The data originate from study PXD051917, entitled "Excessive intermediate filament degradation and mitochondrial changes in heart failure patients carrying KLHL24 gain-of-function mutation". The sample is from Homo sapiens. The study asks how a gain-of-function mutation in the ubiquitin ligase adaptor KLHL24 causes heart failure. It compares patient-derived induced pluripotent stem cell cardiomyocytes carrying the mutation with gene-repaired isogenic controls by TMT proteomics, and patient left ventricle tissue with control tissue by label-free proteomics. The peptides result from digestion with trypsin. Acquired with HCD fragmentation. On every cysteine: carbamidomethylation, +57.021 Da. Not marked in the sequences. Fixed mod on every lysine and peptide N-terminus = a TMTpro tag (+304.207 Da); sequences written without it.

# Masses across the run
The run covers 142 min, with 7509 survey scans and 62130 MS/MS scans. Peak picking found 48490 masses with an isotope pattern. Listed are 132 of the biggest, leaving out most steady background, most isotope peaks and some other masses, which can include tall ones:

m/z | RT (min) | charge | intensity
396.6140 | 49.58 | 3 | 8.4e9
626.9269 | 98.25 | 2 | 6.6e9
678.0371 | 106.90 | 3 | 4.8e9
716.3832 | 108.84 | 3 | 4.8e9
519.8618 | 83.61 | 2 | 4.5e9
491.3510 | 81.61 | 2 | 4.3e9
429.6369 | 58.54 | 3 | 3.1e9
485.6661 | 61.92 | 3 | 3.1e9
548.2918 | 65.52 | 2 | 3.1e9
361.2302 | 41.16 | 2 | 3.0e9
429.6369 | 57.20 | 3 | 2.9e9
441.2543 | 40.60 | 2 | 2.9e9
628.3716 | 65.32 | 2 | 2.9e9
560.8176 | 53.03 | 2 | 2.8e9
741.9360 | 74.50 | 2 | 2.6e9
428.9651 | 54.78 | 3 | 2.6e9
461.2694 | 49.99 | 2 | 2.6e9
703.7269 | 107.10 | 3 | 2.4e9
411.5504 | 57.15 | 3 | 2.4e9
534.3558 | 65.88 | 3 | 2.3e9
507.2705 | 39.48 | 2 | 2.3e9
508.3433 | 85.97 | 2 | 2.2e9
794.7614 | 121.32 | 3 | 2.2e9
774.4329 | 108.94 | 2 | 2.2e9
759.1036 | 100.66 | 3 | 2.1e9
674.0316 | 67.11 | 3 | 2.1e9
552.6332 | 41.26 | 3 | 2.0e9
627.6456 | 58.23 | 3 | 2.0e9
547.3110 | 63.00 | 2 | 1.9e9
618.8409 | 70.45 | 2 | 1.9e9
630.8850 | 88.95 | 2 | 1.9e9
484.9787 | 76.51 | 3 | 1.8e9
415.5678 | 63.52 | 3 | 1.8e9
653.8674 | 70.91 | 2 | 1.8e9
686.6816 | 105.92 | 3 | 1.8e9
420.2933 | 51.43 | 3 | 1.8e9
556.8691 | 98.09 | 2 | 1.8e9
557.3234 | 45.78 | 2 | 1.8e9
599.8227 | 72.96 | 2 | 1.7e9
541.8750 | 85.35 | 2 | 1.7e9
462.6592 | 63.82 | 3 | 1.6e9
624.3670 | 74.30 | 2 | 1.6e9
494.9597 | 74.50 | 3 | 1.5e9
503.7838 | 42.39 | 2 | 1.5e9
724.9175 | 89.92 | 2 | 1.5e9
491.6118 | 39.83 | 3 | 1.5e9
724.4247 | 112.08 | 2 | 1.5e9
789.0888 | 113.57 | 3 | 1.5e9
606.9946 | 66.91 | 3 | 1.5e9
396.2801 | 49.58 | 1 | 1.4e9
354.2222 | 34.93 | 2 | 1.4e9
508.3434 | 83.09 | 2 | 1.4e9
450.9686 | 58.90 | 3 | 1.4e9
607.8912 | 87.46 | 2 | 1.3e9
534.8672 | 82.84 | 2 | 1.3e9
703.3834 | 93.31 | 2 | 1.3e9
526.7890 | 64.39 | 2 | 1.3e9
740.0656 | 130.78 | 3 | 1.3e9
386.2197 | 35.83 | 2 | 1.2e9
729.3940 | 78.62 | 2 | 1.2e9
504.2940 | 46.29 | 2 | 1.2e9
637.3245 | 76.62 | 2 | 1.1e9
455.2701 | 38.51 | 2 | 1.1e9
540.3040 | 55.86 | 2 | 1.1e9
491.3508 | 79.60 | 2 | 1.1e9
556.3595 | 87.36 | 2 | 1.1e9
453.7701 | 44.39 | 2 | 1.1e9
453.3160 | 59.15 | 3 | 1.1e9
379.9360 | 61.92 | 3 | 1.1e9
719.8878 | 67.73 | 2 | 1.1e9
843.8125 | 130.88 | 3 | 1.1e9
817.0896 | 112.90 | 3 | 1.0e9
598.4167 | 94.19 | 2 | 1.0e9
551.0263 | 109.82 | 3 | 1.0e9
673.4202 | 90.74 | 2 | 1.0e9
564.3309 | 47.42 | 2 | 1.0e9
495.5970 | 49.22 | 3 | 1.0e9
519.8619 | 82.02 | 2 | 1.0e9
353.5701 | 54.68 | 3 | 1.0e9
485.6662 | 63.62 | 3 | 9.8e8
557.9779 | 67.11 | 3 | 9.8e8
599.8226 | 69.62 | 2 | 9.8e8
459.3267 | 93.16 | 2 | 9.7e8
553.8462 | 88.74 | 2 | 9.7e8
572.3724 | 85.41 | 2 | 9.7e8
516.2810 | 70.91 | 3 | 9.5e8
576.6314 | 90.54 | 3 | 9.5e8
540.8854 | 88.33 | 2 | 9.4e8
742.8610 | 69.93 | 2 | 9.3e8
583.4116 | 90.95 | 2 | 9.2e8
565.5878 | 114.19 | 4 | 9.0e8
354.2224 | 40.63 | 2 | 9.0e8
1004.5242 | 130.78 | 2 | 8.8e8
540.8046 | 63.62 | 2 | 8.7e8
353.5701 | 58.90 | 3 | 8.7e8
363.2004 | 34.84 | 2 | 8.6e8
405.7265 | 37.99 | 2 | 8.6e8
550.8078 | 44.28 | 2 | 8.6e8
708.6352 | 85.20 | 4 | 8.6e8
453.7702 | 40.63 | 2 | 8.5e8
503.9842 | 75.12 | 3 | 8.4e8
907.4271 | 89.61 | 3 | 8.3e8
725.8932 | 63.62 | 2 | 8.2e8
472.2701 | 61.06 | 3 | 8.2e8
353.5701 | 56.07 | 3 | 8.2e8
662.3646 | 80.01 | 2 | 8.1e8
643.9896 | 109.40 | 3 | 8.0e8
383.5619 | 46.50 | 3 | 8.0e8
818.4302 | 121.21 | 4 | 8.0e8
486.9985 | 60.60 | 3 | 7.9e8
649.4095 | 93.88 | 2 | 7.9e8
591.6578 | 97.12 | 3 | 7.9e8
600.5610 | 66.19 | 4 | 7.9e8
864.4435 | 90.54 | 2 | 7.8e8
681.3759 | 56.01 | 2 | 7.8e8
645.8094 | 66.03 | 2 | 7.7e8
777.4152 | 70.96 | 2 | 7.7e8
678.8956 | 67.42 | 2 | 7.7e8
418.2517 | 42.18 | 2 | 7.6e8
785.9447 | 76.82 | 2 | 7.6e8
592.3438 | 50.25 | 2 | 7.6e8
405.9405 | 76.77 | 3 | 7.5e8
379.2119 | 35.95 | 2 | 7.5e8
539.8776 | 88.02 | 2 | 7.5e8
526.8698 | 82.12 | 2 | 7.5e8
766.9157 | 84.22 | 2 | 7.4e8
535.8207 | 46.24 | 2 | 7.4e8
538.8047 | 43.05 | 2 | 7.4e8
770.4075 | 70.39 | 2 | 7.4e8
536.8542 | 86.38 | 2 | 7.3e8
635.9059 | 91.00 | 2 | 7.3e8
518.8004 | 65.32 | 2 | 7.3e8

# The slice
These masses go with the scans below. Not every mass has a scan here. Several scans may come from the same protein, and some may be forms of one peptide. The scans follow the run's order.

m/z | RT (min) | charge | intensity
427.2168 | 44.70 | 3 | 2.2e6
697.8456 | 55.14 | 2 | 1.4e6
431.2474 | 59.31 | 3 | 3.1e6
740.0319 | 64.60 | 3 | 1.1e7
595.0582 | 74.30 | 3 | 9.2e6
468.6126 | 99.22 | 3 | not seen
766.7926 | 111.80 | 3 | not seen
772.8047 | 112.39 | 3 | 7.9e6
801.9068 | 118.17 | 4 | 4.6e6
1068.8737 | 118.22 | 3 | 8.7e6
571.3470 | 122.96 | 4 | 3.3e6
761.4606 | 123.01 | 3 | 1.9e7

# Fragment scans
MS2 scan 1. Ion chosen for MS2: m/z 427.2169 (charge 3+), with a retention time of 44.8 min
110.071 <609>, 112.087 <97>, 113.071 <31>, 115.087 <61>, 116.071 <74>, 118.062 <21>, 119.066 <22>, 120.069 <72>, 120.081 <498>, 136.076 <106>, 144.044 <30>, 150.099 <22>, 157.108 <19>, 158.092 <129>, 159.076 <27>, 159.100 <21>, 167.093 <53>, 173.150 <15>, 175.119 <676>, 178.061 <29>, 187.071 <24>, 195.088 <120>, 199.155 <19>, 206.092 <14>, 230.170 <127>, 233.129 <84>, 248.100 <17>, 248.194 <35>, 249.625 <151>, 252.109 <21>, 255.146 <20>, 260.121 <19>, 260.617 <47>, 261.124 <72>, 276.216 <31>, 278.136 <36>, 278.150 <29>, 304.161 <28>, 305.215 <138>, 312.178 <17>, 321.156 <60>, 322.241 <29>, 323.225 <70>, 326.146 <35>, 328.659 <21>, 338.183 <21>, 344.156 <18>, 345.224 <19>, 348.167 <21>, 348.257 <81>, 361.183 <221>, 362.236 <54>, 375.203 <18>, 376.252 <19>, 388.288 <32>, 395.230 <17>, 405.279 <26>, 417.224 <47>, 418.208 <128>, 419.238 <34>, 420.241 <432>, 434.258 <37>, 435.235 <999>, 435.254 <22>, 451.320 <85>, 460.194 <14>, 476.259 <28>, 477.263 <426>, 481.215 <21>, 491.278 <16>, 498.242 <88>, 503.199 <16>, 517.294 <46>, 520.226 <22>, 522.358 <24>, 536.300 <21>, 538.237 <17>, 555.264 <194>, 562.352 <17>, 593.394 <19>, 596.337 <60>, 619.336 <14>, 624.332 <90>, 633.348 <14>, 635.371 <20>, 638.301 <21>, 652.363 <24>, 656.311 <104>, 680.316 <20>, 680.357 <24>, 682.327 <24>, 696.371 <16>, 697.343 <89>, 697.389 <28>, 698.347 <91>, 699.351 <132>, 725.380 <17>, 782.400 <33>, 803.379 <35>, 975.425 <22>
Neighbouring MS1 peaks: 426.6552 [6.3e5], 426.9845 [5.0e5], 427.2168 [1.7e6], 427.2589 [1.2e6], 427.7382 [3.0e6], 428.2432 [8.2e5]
Peaks accounted for:
ion	m/z
y1	175.119
imm. H	110.071
imm. F	120.081
b2	477.263
y3	361.183
y5	555.264
y4^2+	249.625
tag ion	305.215
y1-NH3	158.092
int GH	195.088
y6	656.311
imm. R-NH3	112.087
b3	624.332
y4	498.242
a3	596.337
b1	362.236
int GH-CO	167.093
y5^2+	278.136
y7	803.379
b5	782.400
y2	304.161
int TG	159.076
int GE	187.071
int GHG	252.109
y6-H2O	638.301
y6^2+	328.659
y4-NH3	481.215
y1-H2O	157.108
y3-NH3	344.156
b4	725.380
y5-NH3	538.237
Proposed sequence: GDFTGHGER - 99%
From: Transcription factor 20 (TCF20, Q9UGU0)

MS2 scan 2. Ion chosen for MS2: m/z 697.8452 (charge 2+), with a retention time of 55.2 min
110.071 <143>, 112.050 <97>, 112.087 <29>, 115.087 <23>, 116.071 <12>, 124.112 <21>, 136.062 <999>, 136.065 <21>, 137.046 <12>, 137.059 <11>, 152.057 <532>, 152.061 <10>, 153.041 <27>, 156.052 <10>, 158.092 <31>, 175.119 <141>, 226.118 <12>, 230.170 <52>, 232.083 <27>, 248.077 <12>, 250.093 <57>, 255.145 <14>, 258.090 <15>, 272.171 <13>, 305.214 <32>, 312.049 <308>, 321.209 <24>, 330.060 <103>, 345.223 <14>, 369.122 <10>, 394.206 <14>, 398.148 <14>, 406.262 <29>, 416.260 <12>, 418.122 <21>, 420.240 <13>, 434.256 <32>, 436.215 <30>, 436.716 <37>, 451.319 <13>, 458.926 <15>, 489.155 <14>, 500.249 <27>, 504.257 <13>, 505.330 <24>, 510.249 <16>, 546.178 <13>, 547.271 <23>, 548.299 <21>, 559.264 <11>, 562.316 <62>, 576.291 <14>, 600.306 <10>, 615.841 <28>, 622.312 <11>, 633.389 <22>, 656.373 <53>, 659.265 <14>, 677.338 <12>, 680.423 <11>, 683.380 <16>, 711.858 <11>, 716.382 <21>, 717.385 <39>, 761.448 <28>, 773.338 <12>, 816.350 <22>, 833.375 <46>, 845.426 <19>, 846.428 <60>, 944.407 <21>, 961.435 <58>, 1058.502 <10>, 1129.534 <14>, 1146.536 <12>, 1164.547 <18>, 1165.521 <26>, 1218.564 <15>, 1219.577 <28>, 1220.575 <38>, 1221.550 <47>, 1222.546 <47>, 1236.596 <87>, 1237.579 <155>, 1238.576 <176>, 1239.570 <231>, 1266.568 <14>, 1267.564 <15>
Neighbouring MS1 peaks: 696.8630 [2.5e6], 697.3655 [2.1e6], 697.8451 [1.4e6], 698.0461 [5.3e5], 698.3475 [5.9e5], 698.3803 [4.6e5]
Peaks accounted for:
ion	m/z
y1	175.119
b2	562.316
y8	961.435
y7	833.375
b8	1220.575
b1	434.256
tag ion	305.214
y1-NH3	158.092
imm. R-NH3	112.087
a1	406.262
y7-NH3	816.350
y8-NH3	944.407
y5	576.291
y3	345.223
y4	416.260
y5-NH3	559.264
Proposed sequence: EQPCCAGLR - 90%
From: Programmed cell death protein 2 (PDCD2, Q16342)

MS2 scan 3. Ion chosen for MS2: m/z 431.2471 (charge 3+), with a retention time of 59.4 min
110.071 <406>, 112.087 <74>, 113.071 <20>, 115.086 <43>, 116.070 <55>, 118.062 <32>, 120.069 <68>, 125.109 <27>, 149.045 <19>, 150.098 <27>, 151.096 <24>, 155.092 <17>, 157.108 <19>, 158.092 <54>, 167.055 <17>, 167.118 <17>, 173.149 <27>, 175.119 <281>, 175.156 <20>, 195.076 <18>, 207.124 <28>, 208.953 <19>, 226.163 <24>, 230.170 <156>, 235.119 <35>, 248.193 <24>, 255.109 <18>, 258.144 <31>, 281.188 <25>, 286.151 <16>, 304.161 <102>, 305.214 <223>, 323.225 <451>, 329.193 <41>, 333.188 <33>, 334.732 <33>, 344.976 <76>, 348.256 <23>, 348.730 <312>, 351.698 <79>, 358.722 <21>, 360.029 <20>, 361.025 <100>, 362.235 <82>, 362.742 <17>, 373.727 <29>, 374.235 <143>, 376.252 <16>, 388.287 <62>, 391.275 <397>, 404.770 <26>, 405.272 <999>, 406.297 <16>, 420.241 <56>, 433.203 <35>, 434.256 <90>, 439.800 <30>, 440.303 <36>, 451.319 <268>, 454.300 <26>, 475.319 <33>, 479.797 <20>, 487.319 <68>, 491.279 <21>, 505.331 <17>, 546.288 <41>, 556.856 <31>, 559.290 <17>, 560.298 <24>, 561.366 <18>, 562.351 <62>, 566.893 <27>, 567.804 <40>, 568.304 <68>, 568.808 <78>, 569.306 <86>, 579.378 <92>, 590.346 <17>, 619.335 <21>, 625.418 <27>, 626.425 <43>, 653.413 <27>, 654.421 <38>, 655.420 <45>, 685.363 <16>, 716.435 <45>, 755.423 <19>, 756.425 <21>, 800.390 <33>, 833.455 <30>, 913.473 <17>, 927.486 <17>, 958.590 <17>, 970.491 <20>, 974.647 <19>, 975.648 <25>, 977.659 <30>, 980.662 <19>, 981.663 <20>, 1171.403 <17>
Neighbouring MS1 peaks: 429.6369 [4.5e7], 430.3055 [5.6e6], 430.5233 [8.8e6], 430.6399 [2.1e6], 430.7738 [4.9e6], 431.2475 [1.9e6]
Peaks accounted for:
ion	m/z
y1	175.119
tag ion	305.214
y2	304.161
b1	362.235
y5^2+	351.698
imm. R-NH3	112.087
a3	562.351
y1-NH3	158.092
y4	546.288
y3	433.203
b2	475.319
y6-NH3	800.390
b4^2+	373.727
y1-H2O	157.108
y7-NH3	913.473
b3	590.346
y5-NH3	685.363
y2-H2O	286.151
Proposed sequence: GLDRIEER - 90%
From: Perilipin-2 (PLIN2, Q99541)

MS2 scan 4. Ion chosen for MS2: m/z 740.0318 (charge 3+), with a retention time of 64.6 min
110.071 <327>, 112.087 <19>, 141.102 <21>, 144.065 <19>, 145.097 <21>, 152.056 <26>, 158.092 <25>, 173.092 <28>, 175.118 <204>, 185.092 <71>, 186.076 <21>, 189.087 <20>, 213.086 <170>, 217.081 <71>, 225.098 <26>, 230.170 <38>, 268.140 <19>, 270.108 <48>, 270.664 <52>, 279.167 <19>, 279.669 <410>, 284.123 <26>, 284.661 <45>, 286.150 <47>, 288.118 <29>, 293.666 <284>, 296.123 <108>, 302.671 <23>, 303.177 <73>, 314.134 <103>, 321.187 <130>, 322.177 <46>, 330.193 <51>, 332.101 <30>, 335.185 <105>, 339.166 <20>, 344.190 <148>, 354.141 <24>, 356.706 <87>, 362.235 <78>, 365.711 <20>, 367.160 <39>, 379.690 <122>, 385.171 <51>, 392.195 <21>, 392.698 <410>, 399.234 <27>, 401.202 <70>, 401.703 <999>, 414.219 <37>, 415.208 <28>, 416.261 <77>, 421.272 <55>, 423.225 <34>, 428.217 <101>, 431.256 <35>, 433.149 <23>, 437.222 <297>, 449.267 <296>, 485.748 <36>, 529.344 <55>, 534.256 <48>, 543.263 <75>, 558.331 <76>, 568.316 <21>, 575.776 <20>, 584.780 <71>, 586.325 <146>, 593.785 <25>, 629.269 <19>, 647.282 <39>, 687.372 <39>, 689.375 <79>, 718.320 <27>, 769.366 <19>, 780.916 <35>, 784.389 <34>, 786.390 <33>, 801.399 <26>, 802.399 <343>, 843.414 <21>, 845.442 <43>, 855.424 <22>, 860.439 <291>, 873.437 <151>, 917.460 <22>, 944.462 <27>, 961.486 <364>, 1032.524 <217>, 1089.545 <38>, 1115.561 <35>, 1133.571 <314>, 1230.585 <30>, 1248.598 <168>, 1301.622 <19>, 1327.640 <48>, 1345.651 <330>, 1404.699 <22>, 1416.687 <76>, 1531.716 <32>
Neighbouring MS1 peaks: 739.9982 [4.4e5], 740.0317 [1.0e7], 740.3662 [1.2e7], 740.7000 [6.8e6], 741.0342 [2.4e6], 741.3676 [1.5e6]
Peaks accounted for:
ion	m/z
b5^2+	401.703
b5-H2O^2+	392.698
y8	961.486
b5	802.399
y12	1345.651
imm. H	110.071
y10	1133.571
b6^2+	437.222
b2	449.267
y7	860.439
b3^2+	293.666
y9	1032.524
y1	175.118
int PD	213.086
y11	1248.598
b6	873.437
b4^2+	344.190
b3	586.325
int PDT-H2O	296.123
b4-H2O^2+	335.185
int PDT	314.134
b6-H2O^2+	428.217
y5	689.375
b1	362.235
y3	416.261
a3	558.331
y13	1416.687
b8^2+	543.263
y2	303.177
b9-H2O^2+	584.780
int PD-CO	185.092
int TD	217.081
a2	421.272
y4	529.344
int TDAP	385.171
y12-H2O	1327.640
int TDA-H2O	270.108
b8-H2O^2+	534.256
y2-NH3	286.150
b3-H2O^2+	284.661
a6	845.442
b4	687.372
b7^2+	485.748
b2-H2O	431.256
y10-H2O	1115.561
b5-H2O	784.389
y6-NH3	786.390
y14	1531.716
int GNC	332.101
y11-H2O	1230.585
int TDA	288.118
int TA	173.092
y8-NH3	944.462
y3-NH3	399.234
int DAP	284.123
int SH	225.098
b9^2+	593.785
y1-NH3	158.092
int HTD	354.141
int TGNC	433.149
b6-H2O	855.424
int TA-CO	145.097
b3-H2O	568.316
y7-NH3	843.414
int TD-CO	189.087
imm. R-NH3	112.087
Proposed sequence: GSHTDAPDTATGNCLLQR - 99%
From: Rabankyrin-5 (ANKFY1, Q9P2R3)

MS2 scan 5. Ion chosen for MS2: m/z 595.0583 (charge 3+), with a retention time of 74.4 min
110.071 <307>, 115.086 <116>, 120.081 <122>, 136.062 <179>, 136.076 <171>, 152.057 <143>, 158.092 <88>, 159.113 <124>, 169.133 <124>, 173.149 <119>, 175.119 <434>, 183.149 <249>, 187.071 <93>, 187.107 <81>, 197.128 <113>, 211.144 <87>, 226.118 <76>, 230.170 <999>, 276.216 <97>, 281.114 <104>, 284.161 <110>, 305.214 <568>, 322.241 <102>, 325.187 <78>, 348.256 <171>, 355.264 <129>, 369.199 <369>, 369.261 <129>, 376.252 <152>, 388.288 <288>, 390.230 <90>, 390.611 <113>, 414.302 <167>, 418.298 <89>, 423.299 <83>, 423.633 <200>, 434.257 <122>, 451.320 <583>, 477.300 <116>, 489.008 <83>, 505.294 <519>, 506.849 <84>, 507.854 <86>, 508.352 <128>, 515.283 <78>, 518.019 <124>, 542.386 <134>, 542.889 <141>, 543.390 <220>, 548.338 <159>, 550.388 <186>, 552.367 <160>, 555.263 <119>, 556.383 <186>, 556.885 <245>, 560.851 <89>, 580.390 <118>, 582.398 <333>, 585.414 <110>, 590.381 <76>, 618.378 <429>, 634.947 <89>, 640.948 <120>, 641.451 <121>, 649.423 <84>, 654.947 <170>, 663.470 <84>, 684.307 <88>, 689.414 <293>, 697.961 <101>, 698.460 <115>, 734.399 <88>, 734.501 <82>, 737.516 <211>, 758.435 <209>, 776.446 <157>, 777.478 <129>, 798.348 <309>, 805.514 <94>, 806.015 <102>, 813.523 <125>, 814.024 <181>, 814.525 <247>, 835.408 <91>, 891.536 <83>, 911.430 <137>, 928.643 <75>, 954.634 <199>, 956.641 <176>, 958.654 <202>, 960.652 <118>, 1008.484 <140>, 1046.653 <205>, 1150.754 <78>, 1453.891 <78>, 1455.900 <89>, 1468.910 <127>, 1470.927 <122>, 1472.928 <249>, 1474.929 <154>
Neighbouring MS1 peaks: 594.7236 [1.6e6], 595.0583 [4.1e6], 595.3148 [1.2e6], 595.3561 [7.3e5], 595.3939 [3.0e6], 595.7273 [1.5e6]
Peaks accounted for:
ion	m/z
y1	451.320
tag ion	305.214
b1	737.516
y7	1046.653
y2	550.388
b1^2+	369.261
b5^2+	560.851
y3	663.470
Proposed sequence: KPANTLVK - 90%
From: ATPase MORC2 (MORC2, Q9Y6X9)
Likely interfering peptide: AELASPLNEADGHR [z=3] - y1 175.119, y3 369.199, b2 505.294, y5 555.263, b3 618.378, y6 684.307, b4 689.414, b5 776.446, y7 798.348, y8 911.430, y9 1008.484

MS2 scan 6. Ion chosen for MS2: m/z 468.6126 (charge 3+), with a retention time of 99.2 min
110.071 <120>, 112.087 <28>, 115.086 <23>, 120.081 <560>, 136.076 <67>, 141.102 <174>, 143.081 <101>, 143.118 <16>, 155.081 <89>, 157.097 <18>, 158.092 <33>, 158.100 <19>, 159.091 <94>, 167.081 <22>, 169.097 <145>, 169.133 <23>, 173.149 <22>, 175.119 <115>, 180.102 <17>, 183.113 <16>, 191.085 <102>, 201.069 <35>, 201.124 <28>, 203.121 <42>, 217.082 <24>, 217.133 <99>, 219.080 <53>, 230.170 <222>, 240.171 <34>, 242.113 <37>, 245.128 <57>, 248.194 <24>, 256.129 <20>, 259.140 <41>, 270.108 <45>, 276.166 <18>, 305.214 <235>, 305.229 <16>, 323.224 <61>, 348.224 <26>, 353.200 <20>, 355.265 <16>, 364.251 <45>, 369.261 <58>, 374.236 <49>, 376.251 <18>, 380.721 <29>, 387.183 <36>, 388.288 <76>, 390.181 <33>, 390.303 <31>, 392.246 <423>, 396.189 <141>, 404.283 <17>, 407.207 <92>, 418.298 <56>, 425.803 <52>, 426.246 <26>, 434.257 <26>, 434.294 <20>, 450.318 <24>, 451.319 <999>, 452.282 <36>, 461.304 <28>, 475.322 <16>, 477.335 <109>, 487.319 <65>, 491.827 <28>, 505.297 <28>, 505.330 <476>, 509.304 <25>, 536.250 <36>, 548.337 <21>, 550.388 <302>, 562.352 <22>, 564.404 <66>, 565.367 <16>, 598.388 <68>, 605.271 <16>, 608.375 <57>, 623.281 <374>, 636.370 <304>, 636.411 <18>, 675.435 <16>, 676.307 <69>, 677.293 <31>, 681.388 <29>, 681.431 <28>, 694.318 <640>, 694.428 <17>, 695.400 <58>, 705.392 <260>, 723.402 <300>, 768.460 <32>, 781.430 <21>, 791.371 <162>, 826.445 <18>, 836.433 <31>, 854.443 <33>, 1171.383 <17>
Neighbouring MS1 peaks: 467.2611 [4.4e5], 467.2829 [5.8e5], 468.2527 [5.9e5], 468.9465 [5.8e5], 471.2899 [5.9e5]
Peaks accounted for:
ion	m/z
y1	451.319
b2	505.330
b1	392.246
b3	636.370
y2	550.388
b4	723.402
b4-H2O	705.392
tag ion	305.214
a2	477.335
b2-H2O	487.319
a3	608.375
a1	364.251
b5	854.443
y4	768.460
b5-H2O	836.433
y3	681.431
y1-NH3	434.294
a5	826.445
Proposed sequence: SIMSMVK - 99%
From: Protein O-GlcNAcase (OGA, O60502)

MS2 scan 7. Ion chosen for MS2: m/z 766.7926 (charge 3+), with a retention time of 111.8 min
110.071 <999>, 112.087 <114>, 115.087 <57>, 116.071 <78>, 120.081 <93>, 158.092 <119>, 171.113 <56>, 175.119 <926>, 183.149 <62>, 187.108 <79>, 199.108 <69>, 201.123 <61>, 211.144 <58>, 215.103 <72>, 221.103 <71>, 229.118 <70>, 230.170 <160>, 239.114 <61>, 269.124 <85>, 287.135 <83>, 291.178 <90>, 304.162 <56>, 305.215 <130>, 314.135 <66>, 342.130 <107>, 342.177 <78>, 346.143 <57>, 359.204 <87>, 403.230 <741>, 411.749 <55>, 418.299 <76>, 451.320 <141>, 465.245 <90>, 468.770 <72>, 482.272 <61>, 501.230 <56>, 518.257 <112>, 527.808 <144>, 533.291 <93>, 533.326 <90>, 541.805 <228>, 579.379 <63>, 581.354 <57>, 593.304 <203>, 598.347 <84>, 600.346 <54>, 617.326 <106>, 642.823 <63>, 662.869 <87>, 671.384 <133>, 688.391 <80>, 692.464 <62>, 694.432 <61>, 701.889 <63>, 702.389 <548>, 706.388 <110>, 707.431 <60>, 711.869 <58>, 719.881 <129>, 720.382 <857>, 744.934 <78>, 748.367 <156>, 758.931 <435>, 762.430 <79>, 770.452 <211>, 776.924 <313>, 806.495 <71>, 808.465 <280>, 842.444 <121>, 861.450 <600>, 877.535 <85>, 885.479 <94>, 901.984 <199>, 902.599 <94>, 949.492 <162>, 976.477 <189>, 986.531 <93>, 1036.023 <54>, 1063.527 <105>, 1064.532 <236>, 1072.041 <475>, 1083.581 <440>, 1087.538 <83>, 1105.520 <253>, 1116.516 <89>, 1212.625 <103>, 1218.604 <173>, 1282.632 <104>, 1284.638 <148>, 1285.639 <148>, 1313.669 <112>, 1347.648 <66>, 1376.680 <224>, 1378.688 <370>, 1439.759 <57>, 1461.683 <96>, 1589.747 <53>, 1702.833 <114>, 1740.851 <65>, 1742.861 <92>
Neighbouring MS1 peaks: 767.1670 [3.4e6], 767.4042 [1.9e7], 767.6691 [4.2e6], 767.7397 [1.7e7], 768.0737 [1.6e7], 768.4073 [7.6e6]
Peaks accounted for:
ion	m/z
y1	451.320
tag ion	305.215
y5	902.599
b6	877.535
b5	806.495
y2	579.379
y3	692.464
b4	707.431
Proposed sequence: TITSVAM[Oxidation]TSALPIIQK - 90%
From: Perilipin-2 (PLIN2, Q99541)
Likely interfering peptide: HRLQNEIEDLMVDVER [z=3] - y1 175.119, y2 304.162, y3 403.230, y4 518.257, y5 617.326, y6 748.367, y7 861.450, y8 976.477, y9 1105.520, y10 1218.604, y11 1347.648, b9 1439.759, y12 1461.683, y13 1589.747, y14 1702.833

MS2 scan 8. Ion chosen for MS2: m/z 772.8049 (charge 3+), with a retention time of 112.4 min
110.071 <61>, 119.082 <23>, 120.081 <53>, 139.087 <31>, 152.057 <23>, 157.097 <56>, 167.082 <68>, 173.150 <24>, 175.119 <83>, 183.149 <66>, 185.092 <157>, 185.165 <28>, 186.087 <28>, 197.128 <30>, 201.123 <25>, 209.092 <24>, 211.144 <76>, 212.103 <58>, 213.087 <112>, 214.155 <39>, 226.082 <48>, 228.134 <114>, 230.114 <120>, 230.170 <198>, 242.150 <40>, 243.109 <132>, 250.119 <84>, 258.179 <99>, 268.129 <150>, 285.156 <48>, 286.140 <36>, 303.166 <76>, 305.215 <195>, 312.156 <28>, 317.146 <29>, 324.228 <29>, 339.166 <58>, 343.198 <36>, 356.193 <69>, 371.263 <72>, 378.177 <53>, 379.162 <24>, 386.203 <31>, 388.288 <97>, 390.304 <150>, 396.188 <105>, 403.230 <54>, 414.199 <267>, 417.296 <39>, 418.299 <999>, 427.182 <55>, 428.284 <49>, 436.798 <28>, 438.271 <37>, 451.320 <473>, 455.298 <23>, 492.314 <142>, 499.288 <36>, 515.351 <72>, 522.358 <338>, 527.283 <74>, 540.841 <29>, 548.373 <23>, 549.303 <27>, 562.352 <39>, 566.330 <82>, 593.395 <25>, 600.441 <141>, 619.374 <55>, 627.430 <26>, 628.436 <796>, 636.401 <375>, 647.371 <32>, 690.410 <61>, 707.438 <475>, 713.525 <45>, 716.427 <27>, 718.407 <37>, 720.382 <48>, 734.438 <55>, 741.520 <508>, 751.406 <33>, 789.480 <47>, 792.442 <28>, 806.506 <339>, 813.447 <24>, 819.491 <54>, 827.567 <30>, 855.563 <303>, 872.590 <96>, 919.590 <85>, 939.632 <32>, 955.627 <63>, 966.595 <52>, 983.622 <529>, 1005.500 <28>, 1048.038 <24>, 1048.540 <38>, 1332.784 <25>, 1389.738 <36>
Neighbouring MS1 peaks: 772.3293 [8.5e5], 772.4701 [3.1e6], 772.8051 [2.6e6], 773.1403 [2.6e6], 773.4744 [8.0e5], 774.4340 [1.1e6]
Peaks accounted for:
ion	m/z
b1	418.299
b3	628.436
b6	983.622
b4	741.520
y4	707.438
y1	451.320
y3	636.401
y5	806.506
y2	522.358
b5	855.563
int QPST	414.199
tag ion	305.215
int PS	185.092
a1	390.304
int PST-H2O	268.129
a3	600.441
int NQ	243.109
int TQ	230.114
int LN	228.134
y6	919.590
int PILNQ	566.330
int PI	211.144
int PSTQI	527.283
b2	515.351
int LNQ	356.193
int PS-H2O	167.082
int PI-CO	183.149
a6	955.627
y4-NH3	690.410
int TQ-H2O	212.103
int PS-CO	157.097
y3-NH3	619.374
b6-NH3	966.595
int VAN	285.156
y5-NH3	789.480
a4	713.525
int QI	242.150
int QI-CO	214.155
int PILN	438.271
int PST	286.140
int TQI	343.198
a5	827.567
int PIL	324.228
int STQ	317.146
int AN	186.087
y10	1332.784
Proposed sequence: LPILNQPSTQIVANAK as its M+1 isotope - 99%
From: Perilipin-2 (PLIN2, Q99541)

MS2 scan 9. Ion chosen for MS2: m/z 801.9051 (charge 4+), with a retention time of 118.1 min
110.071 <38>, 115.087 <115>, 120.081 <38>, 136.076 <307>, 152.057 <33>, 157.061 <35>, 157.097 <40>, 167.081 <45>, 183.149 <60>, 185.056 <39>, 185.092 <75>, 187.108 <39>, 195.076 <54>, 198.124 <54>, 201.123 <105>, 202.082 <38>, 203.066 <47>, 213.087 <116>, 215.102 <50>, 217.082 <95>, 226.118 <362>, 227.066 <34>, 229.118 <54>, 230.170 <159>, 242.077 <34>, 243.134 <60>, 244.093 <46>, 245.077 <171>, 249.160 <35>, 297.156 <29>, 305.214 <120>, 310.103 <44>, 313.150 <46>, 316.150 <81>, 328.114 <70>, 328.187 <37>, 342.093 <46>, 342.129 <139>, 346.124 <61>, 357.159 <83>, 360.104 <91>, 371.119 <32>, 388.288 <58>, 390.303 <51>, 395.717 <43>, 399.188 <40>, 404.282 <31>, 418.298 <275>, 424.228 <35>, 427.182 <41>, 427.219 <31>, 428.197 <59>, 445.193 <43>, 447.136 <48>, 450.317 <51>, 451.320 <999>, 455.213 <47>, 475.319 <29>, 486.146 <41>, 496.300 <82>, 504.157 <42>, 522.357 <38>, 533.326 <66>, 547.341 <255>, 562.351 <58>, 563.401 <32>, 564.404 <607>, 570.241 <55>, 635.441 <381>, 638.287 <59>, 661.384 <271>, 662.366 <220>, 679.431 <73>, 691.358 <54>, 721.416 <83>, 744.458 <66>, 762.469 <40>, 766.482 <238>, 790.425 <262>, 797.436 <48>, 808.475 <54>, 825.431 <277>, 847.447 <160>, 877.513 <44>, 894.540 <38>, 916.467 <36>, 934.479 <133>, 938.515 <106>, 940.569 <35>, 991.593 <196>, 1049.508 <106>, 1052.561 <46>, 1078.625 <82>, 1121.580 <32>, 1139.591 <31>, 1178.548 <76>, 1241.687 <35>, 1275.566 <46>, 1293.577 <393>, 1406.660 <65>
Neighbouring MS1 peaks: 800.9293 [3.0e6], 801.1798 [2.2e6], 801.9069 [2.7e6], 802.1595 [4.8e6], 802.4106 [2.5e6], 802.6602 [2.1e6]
Peaks accounted for:
ion	m/z
y1	451.320
y2	564.404
b9	1293.577
y3	635.441
int PQ	226.118
imm. Y	136.076
b1	418.298
b3	661.384
b4	790.425
b2	547.341
y4	766.482
y6	991.593
int DE	245.077
b5	847.447
b6	934.479
tag ion	305.214
b7	1049.508
int DI-CO	201.123
int TD	217.082
int DED	360.104
int PQM	357.159
y7	1078.625
y6^2+	496.300
int TDV	316.150
b8	1178.548
int SP	185.092
int ETD-H2O	328.114
b10	1406.660
int ETD	346.124
int IE	243.134
int PQMA	428.197
int DI	229.118
int PQ-CO	198.124
a1	390.303
int DV	215.102
int SDED	447.136
int SD	203.066
int DED-H2O	342.093
int EN	244.093
int SPQ	313.150
b9-H2O	1275.566
int SP-H2O	167.081
y5-NH3	877.513
int ETDV	445.193
int SP-CO	157.097
int DV-CO	187.108
int SD-H2O	185.056
y5	894.540
int DVL	328.187
b6-H2O	916.467
y8	1241.687
int DE-H2O	227.066
Proposed sequence: LENEGSDEDIETDVLYSPQMALK - 99%
From: Protein O-GlcNAcase (OGA, O60502)

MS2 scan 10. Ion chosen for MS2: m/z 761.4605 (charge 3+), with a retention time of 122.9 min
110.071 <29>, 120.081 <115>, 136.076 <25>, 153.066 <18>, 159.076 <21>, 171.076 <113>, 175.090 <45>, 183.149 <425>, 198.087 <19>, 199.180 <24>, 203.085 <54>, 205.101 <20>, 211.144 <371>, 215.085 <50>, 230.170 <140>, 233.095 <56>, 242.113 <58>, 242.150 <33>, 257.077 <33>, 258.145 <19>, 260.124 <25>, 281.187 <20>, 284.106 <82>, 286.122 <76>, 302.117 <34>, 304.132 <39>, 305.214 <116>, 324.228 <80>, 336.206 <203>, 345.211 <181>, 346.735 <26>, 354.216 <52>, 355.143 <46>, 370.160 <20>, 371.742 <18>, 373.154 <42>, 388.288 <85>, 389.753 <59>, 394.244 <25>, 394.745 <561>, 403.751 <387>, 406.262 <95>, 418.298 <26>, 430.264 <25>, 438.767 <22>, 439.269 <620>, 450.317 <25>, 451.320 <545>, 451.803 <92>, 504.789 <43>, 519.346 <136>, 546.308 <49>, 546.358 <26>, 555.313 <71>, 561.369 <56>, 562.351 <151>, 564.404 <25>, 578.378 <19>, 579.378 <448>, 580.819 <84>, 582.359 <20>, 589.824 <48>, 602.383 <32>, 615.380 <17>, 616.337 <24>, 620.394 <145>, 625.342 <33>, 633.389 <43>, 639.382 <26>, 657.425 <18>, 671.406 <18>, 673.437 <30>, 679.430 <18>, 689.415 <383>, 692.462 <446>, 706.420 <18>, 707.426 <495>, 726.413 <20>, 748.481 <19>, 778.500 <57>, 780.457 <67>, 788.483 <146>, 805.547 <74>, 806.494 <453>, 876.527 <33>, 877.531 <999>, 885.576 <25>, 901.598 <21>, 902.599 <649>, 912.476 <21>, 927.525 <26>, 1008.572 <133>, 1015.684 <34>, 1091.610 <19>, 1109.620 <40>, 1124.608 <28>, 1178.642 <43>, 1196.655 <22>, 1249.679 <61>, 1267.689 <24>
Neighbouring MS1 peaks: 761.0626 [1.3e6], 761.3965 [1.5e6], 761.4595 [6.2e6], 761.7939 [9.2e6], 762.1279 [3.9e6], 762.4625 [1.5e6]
Against scan 7, the neutral mass is about 16.00 Da lighter. Shared peaks include scan 7's b4, b5, b6, y1, y2, y3 and y5.
Peaks accounted for:
ion	m/z
b6	877.531
y5	902.599
y1	451.320
b4	707.426
b5	806.494
y2	579.378
y3	692.462
int LP-CO	183.149
b4-H2O	689.415
int LP	211.144
y2-NH3	562.351
y12^2+	788.483
b3	620.394
b2	519.346
b7	1008.572
tag ion	305.214
b1	406.262
y5^2+	451.803
int LPI	324.228
int AMT-H2O	286.122
y4	805.547
b10-H2O	1249.679
int TSA-H2O	242.113
a5	778.500
int MT	233.095
y2-H2O	561.369
int AM	203.085
int MT-H2O	215.085
int AM-CO	175.090
b9-H2O	1178.642
b8	1109.620
int AMT	304.132
y6	1015.684
int IQ	242.150
b3-H2O	602.383
y3^2+	346.735
y5-NH3	885.576
int TSA	260.124
b10	1267.689
b9	1196.655
int SA	159.076
int MT-CO	205.101
int SVA	258.145
b8-H2O	1091.610
y8-H2O^2+	578.378
a4	679.430
Proposed sequence: TITSVAMTSALPIIQK - 99%
From: Perilipin-2 (PLIN2, Q99541)
Likely interfering peptide: LQSFFGGTVMGESGMK [z=3] - b2 546.358, y2 582.359, b3 633.389, y3 639.382, y4 726.413, b4 780.457, y6 912.476, b5 927.525

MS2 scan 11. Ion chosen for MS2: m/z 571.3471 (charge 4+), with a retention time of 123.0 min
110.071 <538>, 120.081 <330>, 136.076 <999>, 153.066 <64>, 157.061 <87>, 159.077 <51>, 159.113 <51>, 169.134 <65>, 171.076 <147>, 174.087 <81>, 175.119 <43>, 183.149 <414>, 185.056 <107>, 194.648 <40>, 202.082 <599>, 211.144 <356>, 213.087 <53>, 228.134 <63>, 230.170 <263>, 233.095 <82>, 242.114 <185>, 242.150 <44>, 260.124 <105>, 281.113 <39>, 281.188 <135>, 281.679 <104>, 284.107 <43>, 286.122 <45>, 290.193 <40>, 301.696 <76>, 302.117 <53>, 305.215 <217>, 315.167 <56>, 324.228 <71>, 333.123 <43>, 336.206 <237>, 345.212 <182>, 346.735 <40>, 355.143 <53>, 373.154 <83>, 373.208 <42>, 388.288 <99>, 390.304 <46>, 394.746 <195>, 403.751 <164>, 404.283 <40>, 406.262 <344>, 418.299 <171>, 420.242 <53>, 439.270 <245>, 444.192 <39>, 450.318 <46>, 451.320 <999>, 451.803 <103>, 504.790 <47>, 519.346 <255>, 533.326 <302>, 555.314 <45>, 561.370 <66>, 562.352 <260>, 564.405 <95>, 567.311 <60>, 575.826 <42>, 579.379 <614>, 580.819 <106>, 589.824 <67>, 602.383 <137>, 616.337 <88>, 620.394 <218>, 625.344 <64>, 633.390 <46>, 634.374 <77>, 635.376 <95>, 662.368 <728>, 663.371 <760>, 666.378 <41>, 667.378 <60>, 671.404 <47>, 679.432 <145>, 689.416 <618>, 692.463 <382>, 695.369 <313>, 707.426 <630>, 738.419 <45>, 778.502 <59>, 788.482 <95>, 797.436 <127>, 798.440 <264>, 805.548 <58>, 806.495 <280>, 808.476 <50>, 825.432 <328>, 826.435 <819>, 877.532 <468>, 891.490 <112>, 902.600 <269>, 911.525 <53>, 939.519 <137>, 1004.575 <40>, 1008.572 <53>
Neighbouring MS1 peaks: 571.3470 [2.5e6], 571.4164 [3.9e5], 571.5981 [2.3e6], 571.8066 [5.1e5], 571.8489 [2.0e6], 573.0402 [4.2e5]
Same neutral mass as scan 10, at another charge and at about the same time. Recurring here: that scan's y1, y2, y3, y3^2+, y4, y5, y5^2+ and y12^2+.
Peaks accounted for:
ion	m/z
y1	451.320
b4	707.426
b4-H2O	689.416
y2	579.379
b6	877.532
y3	692.463
b1	406.262
b5	806.495
y5	902.600
y2-NH3	562.352
b2	519.346
b3	620.394
tag ion	305.215
int TSA-H2O	242.114
a4	679.432
b3-H2O	602.383
int TSA	260.124
y2-NH3^2+	281.679
y5^2+	451.803
y12^2+	788.482
int LPI	324.228
y2-H2O	561.370
a5	778.502
y4	805.548
b7	1008.572
int TSAL	373.208
y2^2+	290.193
y3^2+	346.735
Proposed sequence: TITSVAMTSALPIIQK - 99%
From: Perilipin-2 (PLIN2, Q99541)

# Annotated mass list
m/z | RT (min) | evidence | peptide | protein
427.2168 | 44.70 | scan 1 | GDFTGHGER | TCF20
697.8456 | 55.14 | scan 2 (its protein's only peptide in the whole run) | EQPCCAGLR | PDCD2 (rests on one peptide)
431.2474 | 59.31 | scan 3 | GLDRIEER | PLIN2
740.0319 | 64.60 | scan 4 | GSHTDAPDTATGNCLLQR | ANKFY1
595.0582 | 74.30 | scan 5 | KPANTLVK | MORC2
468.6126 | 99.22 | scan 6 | SIMSMVK | OGA
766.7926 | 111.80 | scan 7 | TITSVAM[Oxidation]TSALPIIQK | PLIN2
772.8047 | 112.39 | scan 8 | LPILNQPSTQIVANAK as its M+1 isotope | PLIN2
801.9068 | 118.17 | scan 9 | LENEGSDEDIETDVLYSPQMALK | OGA
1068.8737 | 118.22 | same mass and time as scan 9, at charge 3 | LENEGSDEDIETDVLYSPQMALK | OGA
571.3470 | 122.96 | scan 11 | TITSVAMTSALPIIQK | PLIN2
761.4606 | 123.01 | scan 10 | TITSVAMTSALPIIQK | PLIN2

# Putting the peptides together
- Scans 3, 7, 8, 10 and 11: 3 peptides of Perilipin-2 (PLIN2, Q99541). These scans cover residues 56-71 and 86-109 of its 437 residues.
- Scans 6 and 9: 2 peptides of Protein O-GlcNAcase (OGA, O60502). These scans cover residues 359-381 and 649-655 of its 916 residues.